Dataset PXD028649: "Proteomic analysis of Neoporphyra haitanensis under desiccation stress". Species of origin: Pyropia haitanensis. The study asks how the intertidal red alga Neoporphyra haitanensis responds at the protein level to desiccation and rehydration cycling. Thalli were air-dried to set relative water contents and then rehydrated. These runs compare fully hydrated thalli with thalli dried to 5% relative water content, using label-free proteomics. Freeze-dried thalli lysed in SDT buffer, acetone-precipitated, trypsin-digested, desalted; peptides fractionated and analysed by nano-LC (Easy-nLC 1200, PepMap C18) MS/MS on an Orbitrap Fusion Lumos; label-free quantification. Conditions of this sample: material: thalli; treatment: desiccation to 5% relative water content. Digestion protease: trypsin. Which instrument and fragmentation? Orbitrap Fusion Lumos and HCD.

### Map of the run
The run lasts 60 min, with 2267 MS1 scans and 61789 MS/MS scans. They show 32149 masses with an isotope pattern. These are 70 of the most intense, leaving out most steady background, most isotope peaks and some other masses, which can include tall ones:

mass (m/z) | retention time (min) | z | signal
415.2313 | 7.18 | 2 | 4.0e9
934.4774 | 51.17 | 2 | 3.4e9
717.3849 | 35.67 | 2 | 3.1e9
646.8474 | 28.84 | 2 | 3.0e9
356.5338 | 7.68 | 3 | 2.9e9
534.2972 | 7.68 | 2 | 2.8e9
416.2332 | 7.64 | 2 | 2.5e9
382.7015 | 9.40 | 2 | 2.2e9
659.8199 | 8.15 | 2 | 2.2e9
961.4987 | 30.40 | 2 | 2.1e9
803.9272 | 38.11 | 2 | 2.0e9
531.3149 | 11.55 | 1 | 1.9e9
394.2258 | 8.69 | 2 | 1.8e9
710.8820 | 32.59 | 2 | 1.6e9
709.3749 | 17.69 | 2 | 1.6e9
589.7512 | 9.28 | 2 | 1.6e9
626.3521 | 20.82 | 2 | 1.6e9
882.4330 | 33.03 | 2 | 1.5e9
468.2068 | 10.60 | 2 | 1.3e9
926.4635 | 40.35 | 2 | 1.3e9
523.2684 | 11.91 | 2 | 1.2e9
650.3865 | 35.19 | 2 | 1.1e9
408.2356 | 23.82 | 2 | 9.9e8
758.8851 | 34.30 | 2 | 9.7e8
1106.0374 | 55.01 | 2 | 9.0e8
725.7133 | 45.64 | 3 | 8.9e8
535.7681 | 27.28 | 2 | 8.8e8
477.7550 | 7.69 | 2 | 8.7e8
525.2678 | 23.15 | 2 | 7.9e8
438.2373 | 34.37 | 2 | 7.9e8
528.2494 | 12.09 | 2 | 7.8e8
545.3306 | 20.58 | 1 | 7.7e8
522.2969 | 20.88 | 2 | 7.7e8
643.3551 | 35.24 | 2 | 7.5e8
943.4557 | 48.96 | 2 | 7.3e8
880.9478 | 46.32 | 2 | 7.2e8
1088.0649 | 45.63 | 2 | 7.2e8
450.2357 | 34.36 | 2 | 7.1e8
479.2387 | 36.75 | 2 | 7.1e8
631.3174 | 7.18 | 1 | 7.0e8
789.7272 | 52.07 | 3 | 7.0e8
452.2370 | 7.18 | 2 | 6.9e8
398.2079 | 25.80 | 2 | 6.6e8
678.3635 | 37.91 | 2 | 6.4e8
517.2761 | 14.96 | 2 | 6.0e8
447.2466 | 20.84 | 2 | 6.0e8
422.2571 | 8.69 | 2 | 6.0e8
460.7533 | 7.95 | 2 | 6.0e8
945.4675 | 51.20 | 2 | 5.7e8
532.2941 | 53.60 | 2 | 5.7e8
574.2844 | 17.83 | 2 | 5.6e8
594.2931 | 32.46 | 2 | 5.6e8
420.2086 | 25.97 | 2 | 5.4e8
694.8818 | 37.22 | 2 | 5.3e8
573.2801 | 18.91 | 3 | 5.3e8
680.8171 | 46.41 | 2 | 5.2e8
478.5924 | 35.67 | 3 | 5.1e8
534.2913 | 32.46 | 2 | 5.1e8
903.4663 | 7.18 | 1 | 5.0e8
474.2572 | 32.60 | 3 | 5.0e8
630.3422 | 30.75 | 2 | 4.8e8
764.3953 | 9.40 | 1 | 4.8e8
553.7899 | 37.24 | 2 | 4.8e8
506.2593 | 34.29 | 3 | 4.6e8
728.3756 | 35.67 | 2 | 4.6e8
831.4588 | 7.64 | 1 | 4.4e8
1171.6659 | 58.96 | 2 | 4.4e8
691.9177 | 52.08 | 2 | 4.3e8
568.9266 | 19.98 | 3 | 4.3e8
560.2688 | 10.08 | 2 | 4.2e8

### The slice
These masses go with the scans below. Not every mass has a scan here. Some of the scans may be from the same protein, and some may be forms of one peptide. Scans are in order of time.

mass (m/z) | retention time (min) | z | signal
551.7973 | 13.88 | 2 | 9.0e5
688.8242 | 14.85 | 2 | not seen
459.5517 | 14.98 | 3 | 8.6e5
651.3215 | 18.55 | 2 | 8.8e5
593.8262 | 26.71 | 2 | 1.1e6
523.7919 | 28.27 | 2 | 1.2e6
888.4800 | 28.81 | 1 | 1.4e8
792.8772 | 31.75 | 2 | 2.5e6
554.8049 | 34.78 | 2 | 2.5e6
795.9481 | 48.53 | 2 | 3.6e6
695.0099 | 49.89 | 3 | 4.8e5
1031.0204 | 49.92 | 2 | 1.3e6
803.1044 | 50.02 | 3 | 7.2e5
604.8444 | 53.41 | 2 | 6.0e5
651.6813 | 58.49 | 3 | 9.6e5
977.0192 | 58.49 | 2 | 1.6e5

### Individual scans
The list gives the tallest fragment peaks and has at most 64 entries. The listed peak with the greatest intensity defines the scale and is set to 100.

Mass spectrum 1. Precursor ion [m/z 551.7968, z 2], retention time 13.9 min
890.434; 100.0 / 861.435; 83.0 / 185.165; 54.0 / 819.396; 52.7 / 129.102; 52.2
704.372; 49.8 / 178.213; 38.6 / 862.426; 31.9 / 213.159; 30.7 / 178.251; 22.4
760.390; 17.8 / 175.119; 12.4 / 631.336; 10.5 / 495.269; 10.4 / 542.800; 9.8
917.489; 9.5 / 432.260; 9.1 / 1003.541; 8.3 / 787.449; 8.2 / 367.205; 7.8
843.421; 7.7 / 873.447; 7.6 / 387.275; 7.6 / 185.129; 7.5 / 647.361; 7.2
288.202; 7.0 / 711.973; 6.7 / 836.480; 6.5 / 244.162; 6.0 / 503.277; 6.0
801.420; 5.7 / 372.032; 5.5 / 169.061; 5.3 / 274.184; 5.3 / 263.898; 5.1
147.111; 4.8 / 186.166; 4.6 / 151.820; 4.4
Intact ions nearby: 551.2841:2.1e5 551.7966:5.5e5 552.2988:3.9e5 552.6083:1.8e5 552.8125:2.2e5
Assigned peaks: 175.12 = y1 +R; 288.20 = y2 +L; 432.26 = y4 +GS; 704.37 = y8; 819.40 = y9 +D; 890.43 = y10 +A; 213.16 = b2 +VL; 185.17 = a2; 542.80 = precursor-H2O(2+); 185.13 = internal LA; 186.17 = a2 13C
Sequence: VLADGGSAGSLR
Probability correct: 0.99
From: Uncharacterized protein (I4F81_008459, A0ACC3C6Y7, Pyropia yezoensis)

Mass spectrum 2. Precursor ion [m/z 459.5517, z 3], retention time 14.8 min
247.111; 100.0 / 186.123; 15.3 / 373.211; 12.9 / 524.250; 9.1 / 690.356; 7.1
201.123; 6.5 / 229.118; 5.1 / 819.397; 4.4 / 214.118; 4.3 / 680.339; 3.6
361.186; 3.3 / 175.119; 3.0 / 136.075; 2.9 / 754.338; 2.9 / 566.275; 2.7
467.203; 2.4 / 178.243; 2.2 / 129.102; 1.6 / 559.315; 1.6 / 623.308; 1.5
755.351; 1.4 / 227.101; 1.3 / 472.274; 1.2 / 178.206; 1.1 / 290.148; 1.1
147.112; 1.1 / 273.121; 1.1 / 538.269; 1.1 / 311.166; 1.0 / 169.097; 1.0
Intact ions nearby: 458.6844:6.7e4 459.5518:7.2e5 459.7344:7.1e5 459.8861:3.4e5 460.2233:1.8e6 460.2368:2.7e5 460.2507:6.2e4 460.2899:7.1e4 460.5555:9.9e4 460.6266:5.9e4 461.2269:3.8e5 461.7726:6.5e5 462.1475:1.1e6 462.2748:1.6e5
Assigned peaks: 175.12 = y1 +R; 290.15 = y2 +D; 361.19 = y3 +A; 524.25 = y4 +Y; 680.34 = y6 +GV; 467.20 = b5; 566.28 = b6 +V; 754.34 = b8 +MG; 273.12 = y2-NH3; 136.08 = imm Y
Sequence: GSNHAVMGVYADR
Probability correct: 0.99
From: Uncharacterized protein (I4F81_012135, A0ACC3CHT5, Pyropia yezoensis)
Another precursor seems to contribute: VEMSVPEK (2+, m/z 459.73): 147.11 = y1; 229.12 = b2; 373.21 = y3; 559.32 = y5; 690.36 = y6; 819.40 = y7

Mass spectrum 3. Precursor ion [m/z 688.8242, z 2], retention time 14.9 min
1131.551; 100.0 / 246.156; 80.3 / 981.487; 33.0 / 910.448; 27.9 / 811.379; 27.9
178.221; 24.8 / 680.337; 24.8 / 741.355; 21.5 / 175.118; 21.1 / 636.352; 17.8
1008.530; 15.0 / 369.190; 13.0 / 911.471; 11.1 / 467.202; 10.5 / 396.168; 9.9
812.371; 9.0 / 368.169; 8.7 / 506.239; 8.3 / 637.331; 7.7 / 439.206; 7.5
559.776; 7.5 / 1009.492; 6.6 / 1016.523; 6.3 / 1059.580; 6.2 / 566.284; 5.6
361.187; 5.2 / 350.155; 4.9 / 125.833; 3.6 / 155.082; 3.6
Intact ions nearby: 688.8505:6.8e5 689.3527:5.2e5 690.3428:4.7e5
Same neutral mass as scan 2, at another charge and at about the same time. The peaks in common include that scan's b5, y1, y3 and y6.
Assigned peaks: 175.12 = y1 +R; 361.19 = y3 +AD; 680.34 = y6 +GVY; 811.38 = y7 +M; 910.45 = y8 +V; 981.49 = y9 +A; 559.78 = y10(2+) +H; 396.17 = b4; 467.20 = b5 +A; 506.24 = y4-H2O; 368.17 = a4; 439.21 = a5
Sequence: GSNHAVMGVYADR
Probability correct: 0.98
From: Uncharacterized protein (I4F81_012135, A0ACC3CHT5, Pyropia yezoensis)

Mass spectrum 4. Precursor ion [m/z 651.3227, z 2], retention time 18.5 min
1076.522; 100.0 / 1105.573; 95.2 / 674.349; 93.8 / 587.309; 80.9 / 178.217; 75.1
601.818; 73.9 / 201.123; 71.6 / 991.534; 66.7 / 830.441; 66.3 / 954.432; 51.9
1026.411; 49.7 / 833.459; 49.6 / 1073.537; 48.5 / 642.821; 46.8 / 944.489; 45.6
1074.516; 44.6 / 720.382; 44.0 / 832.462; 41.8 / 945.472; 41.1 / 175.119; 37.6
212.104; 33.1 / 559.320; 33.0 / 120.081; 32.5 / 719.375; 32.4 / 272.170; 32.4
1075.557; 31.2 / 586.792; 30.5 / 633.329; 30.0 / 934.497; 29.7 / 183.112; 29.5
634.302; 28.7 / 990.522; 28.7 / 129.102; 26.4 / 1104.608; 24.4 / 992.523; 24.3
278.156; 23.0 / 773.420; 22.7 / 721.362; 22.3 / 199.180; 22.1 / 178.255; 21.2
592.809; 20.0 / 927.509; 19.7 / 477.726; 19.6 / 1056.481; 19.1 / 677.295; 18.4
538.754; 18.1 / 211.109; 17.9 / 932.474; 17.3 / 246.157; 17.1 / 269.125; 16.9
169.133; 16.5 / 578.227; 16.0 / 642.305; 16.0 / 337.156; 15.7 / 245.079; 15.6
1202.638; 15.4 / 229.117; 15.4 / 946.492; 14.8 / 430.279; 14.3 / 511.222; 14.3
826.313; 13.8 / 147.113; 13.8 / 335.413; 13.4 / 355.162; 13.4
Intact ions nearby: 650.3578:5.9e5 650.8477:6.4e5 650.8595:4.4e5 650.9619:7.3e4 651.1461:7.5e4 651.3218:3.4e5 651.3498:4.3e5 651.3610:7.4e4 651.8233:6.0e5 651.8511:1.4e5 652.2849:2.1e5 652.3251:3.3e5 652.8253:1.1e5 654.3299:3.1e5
Assigned peaks: 175.12 = y1 +R; 246.16 = y2 +A; 430.28 = y4 +AI; 559.32 = y5 +E; 674.35 = y6 +D; 773.42 = y7 +V; 830.44 = y8 +G; 944.49 = y9 +N; 1073.54 = y10 +E; 586.79 = y11(2+) +V; 229.12 = b2 +EV; 1056.48 = b10; 211.11 = b2-H2O; 511.22 = b5-H2O; 201.12 = a2; 642.31 = precursor-H2O(2+)
Sequence: EVENGVDEAIAR
Probability correct: 0.99
From: Uncharacterized protein (I4F81_008753, A0ACC3C8N7, Pyropia yezoensis)

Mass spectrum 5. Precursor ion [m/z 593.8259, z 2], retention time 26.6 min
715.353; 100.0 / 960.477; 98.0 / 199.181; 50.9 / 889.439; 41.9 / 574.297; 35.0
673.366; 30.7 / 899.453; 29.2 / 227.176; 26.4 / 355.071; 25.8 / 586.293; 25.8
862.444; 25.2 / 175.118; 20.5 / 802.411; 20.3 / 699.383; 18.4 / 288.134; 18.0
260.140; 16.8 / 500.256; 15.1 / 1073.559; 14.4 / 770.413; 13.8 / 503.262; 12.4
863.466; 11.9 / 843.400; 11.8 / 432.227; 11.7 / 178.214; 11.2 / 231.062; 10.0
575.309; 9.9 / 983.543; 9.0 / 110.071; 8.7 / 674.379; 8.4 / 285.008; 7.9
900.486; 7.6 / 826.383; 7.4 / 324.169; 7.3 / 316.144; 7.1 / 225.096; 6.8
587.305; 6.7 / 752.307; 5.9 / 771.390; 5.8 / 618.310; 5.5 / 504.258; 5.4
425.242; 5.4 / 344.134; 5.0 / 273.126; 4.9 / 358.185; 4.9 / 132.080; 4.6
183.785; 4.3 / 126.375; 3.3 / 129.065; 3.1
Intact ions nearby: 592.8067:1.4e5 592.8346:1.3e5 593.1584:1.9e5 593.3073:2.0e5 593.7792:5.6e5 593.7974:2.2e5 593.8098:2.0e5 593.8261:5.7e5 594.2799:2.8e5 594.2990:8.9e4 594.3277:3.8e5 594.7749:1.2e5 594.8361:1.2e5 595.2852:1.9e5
Assigned peaks: 175.12 = y1 +R; 432.23 = y4 +AAD; 503.26 = y5 +A; 574.30 = y6 +A; 673.37 = y7 +V; 802.41 = y8 +E; 889.44 = y9 +S; 960.48 = y10 +A; 1073.56 = y11 +L; 227.18 = b2 +IL; 199.18 = a2
Sequence: ILASEVAAAADR
Probability correct: 0.99
From: Uncharacterized protein (I4F81_008459, A0ACC3C6Y7, Pyropia yezoensis)

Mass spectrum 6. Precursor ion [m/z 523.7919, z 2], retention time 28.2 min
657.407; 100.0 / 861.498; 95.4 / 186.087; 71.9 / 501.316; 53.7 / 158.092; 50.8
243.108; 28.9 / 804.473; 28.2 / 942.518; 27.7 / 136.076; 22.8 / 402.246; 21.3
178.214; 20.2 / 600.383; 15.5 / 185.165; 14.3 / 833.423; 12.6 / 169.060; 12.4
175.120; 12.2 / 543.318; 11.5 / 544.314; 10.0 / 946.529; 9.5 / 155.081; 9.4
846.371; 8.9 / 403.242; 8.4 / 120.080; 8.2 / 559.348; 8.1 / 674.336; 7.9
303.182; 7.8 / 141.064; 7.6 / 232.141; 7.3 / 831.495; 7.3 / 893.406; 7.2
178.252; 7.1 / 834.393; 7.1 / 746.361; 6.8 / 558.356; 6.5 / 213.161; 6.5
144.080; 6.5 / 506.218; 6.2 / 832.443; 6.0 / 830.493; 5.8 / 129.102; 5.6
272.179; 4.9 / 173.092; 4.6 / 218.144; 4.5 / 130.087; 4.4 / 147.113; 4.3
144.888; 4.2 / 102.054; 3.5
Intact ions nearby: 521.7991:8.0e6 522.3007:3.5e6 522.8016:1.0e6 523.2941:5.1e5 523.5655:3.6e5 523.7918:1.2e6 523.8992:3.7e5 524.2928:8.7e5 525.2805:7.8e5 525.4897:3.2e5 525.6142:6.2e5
Assigned peaks: 175.12 = y1 +R; 232.14 = y2 +G; 303.18 = y3 +A; 402.25 = y4 +V; 501.32 = y5 +V; 600.38 = y6 +V; 657.41 = y7 +G; 804.47 = y8 +F; 861.50 = y9 +G; 186.09 = b2 +NA; 243.11 = b3 +G; 169.06 = b2-NH3; 158.09 = a2; 120.08 = imm F
Sequence: NAGFGVVVAGR
Probability correct: 0.99
From: Uncharacterized protein (I4F81_001971, A0ACC3BN95, Pyropia yezoensis)

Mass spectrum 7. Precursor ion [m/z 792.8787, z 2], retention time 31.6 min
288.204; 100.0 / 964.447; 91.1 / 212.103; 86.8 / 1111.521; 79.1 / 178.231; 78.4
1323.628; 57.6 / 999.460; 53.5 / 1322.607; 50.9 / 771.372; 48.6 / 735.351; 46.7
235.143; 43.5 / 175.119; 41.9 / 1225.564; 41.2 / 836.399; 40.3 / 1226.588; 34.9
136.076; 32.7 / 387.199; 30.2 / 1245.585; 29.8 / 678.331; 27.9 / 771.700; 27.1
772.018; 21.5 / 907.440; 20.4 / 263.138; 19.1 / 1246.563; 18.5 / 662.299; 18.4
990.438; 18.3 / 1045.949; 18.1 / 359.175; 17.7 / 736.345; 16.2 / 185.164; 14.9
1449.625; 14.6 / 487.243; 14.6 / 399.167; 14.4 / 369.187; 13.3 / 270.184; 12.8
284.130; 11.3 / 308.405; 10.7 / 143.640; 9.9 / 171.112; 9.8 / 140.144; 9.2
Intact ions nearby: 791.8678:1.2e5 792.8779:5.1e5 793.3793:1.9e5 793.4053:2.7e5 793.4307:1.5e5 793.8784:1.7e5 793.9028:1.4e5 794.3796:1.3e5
Assigned peaks: 175.12 = y1 +R; 387.20 = y3 +PD; 735.35 = y6 +GYQ; 836.40 = y7 +T; 964.45 = y9 +GA; 1111.52 = y10 +F; 1225.56 = y11 +N; 1322.61 = y12 +P; 263.14 = b2 +YV; 678.33 = b6; 907.44 = b9 +ATG; 369.19 = y3-H2O; 235.14 = a2; 212.10 = internal PN; 359.18 = internal PNF; 136.08 = imm Y
Sequence: YVPNFGATGYQPDR
Probability correct: 0.99
From: Uncharacterized protein (I4F81_008753, A0ACC3C8N7, Pyropia yezoensis)

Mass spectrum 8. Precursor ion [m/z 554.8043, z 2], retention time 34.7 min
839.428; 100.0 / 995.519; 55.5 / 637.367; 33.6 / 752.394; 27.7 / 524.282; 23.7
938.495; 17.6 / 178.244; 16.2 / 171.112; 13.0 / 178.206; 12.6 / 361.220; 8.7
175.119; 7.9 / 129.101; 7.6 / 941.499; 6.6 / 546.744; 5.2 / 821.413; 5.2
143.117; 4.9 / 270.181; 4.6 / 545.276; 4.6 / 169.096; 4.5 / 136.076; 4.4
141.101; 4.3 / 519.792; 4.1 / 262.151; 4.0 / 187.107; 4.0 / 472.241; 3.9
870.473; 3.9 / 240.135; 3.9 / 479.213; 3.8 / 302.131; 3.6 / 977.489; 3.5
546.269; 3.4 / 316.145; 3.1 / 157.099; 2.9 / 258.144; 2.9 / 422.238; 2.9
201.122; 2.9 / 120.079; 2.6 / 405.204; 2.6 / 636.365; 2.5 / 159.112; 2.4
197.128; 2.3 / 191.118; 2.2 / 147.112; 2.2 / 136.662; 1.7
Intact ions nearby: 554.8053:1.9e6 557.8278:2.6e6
Assigned peaks: 175.12 = y1 +R; 262.15 = y2 +S; 361.22 = y3 +V; 524.28 = y4 +Y; 637.37 = y5 +L; 752.39 = y6 +D; 839.43 = y7 +S; 938.50 = y8 +V; 995.52 = y9 +G; 171.11 = b2 +LG; 270.18 = b3 +V; 472.24 = b5 +SD; 821.41 = y7-H2O; 143.12 = a2; 129.10 = internal GV-CO; 157.10 = internal GV; 159.11 = internal VS-CO; 169.10 = internal VS-H2O; 187.11 = internal VS; 479.21 = internal SDLY; 136.08 = imm Y
Sequence: LGVSDLYVSR
Probability correct: 0.99
From: Uncharacterized protein (I4F81_008753, A0ACC3C8N7, Pyropia yezoensis)

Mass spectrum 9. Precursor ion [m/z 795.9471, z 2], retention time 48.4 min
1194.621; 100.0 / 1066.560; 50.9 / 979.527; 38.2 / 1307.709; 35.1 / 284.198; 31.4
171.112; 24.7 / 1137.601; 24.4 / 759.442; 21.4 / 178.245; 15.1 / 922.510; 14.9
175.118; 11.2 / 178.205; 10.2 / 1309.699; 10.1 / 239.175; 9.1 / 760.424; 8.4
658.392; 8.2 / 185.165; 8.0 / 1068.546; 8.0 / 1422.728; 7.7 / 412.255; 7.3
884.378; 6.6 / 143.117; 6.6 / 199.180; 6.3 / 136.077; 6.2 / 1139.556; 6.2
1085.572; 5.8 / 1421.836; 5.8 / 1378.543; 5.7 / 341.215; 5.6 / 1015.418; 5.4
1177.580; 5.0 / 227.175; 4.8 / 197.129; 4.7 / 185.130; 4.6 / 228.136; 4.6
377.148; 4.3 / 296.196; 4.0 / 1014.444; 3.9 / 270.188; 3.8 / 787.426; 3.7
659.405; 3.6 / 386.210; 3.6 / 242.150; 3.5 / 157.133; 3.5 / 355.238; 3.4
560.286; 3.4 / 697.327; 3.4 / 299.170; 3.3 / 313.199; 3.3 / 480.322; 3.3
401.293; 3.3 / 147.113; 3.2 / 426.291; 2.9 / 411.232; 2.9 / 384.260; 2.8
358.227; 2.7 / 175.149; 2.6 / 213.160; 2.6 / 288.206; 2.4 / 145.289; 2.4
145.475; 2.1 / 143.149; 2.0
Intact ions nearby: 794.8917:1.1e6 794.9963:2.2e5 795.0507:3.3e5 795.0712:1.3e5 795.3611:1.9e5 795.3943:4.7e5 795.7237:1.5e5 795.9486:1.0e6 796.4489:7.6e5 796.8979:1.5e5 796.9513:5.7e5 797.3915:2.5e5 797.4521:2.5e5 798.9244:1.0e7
Assigned peaks: 175.12 = y1 +R; 288.21 = y2 +L; 401.29 = y3 +L; 658.39 = y6 +GAE; 759.44 = y7 +T; 922.51 = y8 +Y; 979.53 = y9 +G; 1066.56 = y10 +S; 1137.60 = y11 +A; 1194.62 = y12 +G; 1307.71 = y13 +L; 171.11 = b2 +VA; 284.20 = b3 +I; 384.26 = y3-NH3; 1177.58 = y12-NH3; 143.12 = a2; 157.13 = internal AI-CO; 185.13 = internal AI; 199.18 = internal IL-CO; 227.18 = internal IL; 242.15 = internal LGA; 355.24 = internal AILG; 136.08 = imm Y
Sequence: VAILGASGYTGAELLR
Probability correct: 0.99
From: Uncharacterized protein (I4F81_012135, A0ACC3CHT5, Pyropia yezoensis)

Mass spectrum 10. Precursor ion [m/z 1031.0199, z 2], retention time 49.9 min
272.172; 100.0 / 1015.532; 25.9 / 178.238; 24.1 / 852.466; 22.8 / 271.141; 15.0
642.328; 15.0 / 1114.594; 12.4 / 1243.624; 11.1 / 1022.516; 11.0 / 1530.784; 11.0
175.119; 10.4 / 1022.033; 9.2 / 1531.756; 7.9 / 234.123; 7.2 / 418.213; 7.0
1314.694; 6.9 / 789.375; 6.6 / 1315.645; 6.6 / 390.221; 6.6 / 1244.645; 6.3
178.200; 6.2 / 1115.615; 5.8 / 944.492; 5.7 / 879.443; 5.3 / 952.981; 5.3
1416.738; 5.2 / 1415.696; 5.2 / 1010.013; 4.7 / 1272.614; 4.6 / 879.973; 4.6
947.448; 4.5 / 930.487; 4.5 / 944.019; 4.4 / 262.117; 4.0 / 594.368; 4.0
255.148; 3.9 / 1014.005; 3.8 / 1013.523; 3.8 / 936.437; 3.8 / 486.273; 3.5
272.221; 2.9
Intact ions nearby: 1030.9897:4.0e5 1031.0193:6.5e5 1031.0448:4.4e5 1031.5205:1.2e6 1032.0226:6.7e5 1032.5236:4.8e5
Assigned peaks: 175.12 = y1 +R; 272.17 = y2 +P; 642.33 = y6; 852.47 = y8 +PI; 1015.53 = y9 +Y; 1114.59 = y10 +V; 1243.62 = y11 +E; 1314.69 = y12 +A; 1415.70 = y13 +T; 952.98 = y17(2+); 271.14 = b3 +GVN; 418.21 = b4 +F; 947.45 = b9; 255.15 = y2-NH3; 1022.03 = precursor-H2O(2+); 1022.52 = precursor-NH3(2+)
Sequence: GVNFIDTAEVYPIPASDPR
Probability correct: 0.99
From: Uncharacterized protein (I4F81_008753, A0ACC3C8N7, Pyropia yezoensis)

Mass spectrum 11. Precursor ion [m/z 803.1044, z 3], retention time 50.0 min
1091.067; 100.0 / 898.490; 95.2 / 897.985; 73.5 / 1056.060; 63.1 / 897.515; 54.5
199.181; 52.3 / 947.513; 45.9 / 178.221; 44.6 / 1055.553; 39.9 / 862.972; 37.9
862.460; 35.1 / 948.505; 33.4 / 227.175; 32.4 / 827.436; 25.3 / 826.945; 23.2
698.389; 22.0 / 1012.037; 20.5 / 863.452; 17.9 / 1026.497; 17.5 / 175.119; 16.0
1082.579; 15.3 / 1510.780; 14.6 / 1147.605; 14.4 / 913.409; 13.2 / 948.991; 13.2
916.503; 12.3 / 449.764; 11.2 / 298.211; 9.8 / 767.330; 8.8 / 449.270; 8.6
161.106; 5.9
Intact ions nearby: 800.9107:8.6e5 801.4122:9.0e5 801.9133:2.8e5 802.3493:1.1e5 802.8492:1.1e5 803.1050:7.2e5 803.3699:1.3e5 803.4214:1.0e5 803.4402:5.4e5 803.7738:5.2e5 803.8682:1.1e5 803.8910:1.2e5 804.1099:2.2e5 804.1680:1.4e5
Assigned peaks: 175.12 = y1 +R; 698.39 = y14(2+); 826.95 = y17(2+) +AAD; 862.46 = y18(2+) +A; 897.99 = y19(2+) +A; 947.51 = y20(2+) +V; 1012.04 = y21(2+) +E; 1055.55 = y22(2+) +S; 1091.07 = y23(2+) +A; 1147.61 = y24(2+) +L; 227.18 = b2 +IL; 298.21 = b3 +A; 897.52 = b10; 1510.78 = b16; 199.18 = a2; 898.49 = y19(2+) 13C; 1056.06 = y22(2+) 13C
Sequence: ILASEVAAAADRGEGVPGEAAALLR
Probability correct: 0.99
From: Uncharacterized protein (I4F81_008459, A0ACC3C6Y7, Pyropia yezoensis)

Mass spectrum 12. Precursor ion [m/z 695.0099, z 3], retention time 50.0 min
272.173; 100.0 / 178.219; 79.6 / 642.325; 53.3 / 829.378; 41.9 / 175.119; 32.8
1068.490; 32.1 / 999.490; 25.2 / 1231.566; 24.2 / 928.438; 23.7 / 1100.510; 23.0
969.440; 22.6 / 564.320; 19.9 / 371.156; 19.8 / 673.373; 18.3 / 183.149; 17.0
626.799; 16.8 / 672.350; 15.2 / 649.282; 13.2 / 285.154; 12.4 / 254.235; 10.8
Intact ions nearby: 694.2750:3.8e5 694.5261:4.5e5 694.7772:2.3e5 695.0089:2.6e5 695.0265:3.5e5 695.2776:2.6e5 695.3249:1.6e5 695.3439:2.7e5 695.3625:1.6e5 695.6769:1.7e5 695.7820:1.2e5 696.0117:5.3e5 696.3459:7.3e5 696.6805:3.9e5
Assigned peaks: 175.12 = y1 +R; 272.17 = y2 +P; 642.33 = y6; 969.44 = b9; 1068.49 = b10 +V; 1231.57 = b11 +Y; 371.16 = internal PASD
Sequence: GVNFIDTAEVYPIPASDPR with a sodium ion in place of a proton (+21.982 Da) (unlocalised)
Probability correct: 0.40
Not ruled out: another sequence or form - 0.60
From: Uncharacterized protein (I4F81_008753, A0ACC3C8N7, Pyropia yezoensis), if the peptide is right

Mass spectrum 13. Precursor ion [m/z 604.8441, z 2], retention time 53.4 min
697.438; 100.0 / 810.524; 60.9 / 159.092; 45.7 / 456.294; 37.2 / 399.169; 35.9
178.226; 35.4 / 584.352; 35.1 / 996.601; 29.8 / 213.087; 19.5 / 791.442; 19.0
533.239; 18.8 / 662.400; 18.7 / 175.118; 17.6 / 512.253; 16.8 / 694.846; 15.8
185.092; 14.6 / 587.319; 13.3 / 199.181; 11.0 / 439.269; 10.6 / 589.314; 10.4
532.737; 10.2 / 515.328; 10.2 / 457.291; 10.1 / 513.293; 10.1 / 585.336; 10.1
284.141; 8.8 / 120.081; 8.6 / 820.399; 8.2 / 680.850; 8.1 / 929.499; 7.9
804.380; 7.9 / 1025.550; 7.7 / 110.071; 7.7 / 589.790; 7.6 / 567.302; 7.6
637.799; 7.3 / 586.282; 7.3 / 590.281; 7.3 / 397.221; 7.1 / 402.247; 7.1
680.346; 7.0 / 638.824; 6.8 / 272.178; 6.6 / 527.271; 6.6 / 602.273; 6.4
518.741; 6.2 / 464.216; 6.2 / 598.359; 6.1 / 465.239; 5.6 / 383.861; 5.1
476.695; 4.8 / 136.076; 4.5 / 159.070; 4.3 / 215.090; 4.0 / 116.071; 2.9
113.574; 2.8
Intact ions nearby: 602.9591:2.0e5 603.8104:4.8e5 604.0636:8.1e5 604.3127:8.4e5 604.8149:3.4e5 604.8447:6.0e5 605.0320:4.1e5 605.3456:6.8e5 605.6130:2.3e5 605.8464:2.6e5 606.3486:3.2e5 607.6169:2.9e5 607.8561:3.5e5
Assigned peaks: 175.12 = y1 +R; 456.29 = y4 +PLA; 584.35 = y5 +Q; 697.44 = y6 +L; 810.52 = y7 +L; 996.60 = y8 +W; 213.09 = b2 +DP; 399.17 = b3 +W; 512.25 = b4 +L; 439.27 = y4-NH3; 185.09 = a2; 284.14 = internal PW; 397.22 = internal PWL; 159.09 = imm W
Sequence: DPWLLQPLAR
Probability correct: 0.99
From: Uncharacterized protein (I4F81_001971, A0ACC3BN95, Pyropia yezoensis)

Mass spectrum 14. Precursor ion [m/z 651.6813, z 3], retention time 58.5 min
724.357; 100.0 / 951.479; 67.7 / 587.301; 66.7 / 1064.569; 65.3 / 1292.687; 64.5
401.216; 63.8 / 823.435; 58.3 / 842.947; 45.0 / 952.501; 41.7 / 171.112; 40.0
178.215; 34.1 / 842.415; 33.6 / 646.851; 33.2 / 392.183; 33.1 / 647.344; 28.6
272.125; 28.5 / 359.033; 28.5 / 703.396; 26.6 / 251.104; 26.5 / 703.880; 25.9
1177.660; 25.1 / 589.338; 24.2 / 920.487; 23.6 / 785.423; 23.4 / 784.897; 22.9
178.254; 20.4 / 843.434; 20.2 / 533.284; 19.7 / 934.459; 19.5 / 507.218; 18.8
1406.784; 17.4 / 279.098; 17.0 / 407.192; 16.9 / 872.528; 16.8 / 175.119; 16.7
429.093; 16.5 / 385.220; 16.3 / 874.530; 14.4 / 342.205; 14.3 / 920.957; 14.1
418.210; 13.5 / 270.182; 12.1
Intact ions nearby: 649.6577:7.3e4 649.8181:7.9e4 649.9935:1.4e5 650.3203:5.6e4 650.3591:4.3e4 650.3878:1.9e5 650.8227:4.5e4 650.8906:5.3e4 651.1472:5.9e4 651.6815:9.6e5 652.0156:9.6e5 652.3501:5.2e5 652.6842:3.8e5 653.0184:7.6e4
Assigned peaks: 175.12 = y1 +R; 401.22 = y3 +PE; 587.30 = y4 +W; 724.36 = y5 +H; 823.44 = y6 +V; 951.48 = y7 +Q; 1064.57 = y8 +L; 1177.66 = y9 +L; 589.34 = y9(2+); 1292.69 = y10 +D; 646.85 = y10(2+); 703.40 = y11(2+) +I; 842.42 = y13(2+) +DY; 920.49 = y15(2+) +GV; 171.11 = b2 +LG; 270.18 = b3 +V; 934.46 = y7-NH3; 251.10 = internal DY-CO; 272.13 = internal GVD; 279.10 = internal DY; 342.21 = internal IDL; 392.18 = internal DYI
Sequence: LGVDYIDLLQVHWPER
Probability correct: 0.99
From: Uncharacterized protein (I4F81_008753, A0ACC3C8N7, Pyropia yezoensis)

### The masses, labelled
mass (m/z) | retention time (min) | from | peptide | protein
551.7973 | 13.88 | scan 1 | VLADGGSAGSLR | Uncharacterized protein (A0ACC3C6Y7)
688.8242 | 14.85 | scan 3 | GSNHAVMGVYADR | Uncharacterized protein (A0ACC3CHT5)
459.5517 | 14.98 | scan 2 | GSNHAVMGVYADR | Uncharacterized protein (A0ACC3CHT5)
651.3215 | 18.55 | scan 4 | EVENGVDEAIAR | Uncharacterized protein (A0ACC3C8N7)
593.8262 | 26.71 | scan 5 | ILASEVAAAADR | Uncharacterized protein (A0ACC3C6Y7)
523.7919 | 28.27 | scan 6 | NAGFGVVVAGR | Uncharacterized protein (A0ACC3BN95)
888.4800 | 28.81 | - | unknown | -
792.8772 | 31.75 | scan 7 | YVPNFGATGYQPDR | Uncharacterized protein (A0ACC3C8N7)
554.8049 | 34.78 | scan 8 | LGVSDLYVSR | Uncharacterized protein (A0ACC3C8N7)
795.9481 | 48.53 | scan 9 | VAILGASGYTGAELLR | Uncharacterized protein (A0ACC3CHT5)
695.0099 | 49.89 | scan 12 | GVNFIDTAEVYPIPASDPR with a sodium ion in place of a proton (+21.982 Da) (unlocalised) (only a guess) | Uncharacterized protein (A0ACC3C8N7), if the peptide is right
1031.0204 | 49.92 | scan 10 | GVNFIDTAEVYPIPASDPR | Uncharacterized protein (A0ACC3C8N7)
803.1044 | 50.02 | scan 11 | ILASEVAAAADRGEGVPGEAAALLR | Uncharacterized protein (A0ACC3C6Y7)
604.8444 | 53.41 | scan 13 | DPWLLQPLAR | Uncharacterized protein (A0ACC3BN95)
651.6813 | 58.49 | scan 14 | LGVDYIDLLQVHWPER | Uncharacterized protein (A0ACC3C8N7)
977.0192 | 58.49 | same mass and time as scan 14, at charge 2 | LGVDYIDLLQVHWPER | Uncharacterized protein (A0ACC3C8N7)

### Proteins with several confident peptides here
- Scans 1, 5 and 11: 3 peptides of Uncharacterized protein (I4F81_008459, A0ACC3C6Y7, Pyropia yezoensis). These scans cover residues 167-178 and 201-225 of its 338 residues.
- Scans 2, 3 and 9: 2 peptides of Uncharacterized protein (I4F81_012135, A0ACC3CHT5, Pyropia yezoensis). These scans cover residues 11-26 and 285-297 of its 342 residues.
- Scans 4, 7, 8, 10 and 14: 5 peptides of Uncharacterized protein (I4F81_008753, A0ACC3C8N7, Pyropia yezoensis). These scans cover residues 8-17, 45-63, 139-168 and 235-246 of its 405 residues. Scan 12 may belong here too.
- Scans 6 and 13: 2 peptides of Uncharacterized protein (I4F81_001971, A0ACC3BN95, Pyropia yezoensis). These scans cover residues 376-386 and 444-453 of its 459 residues.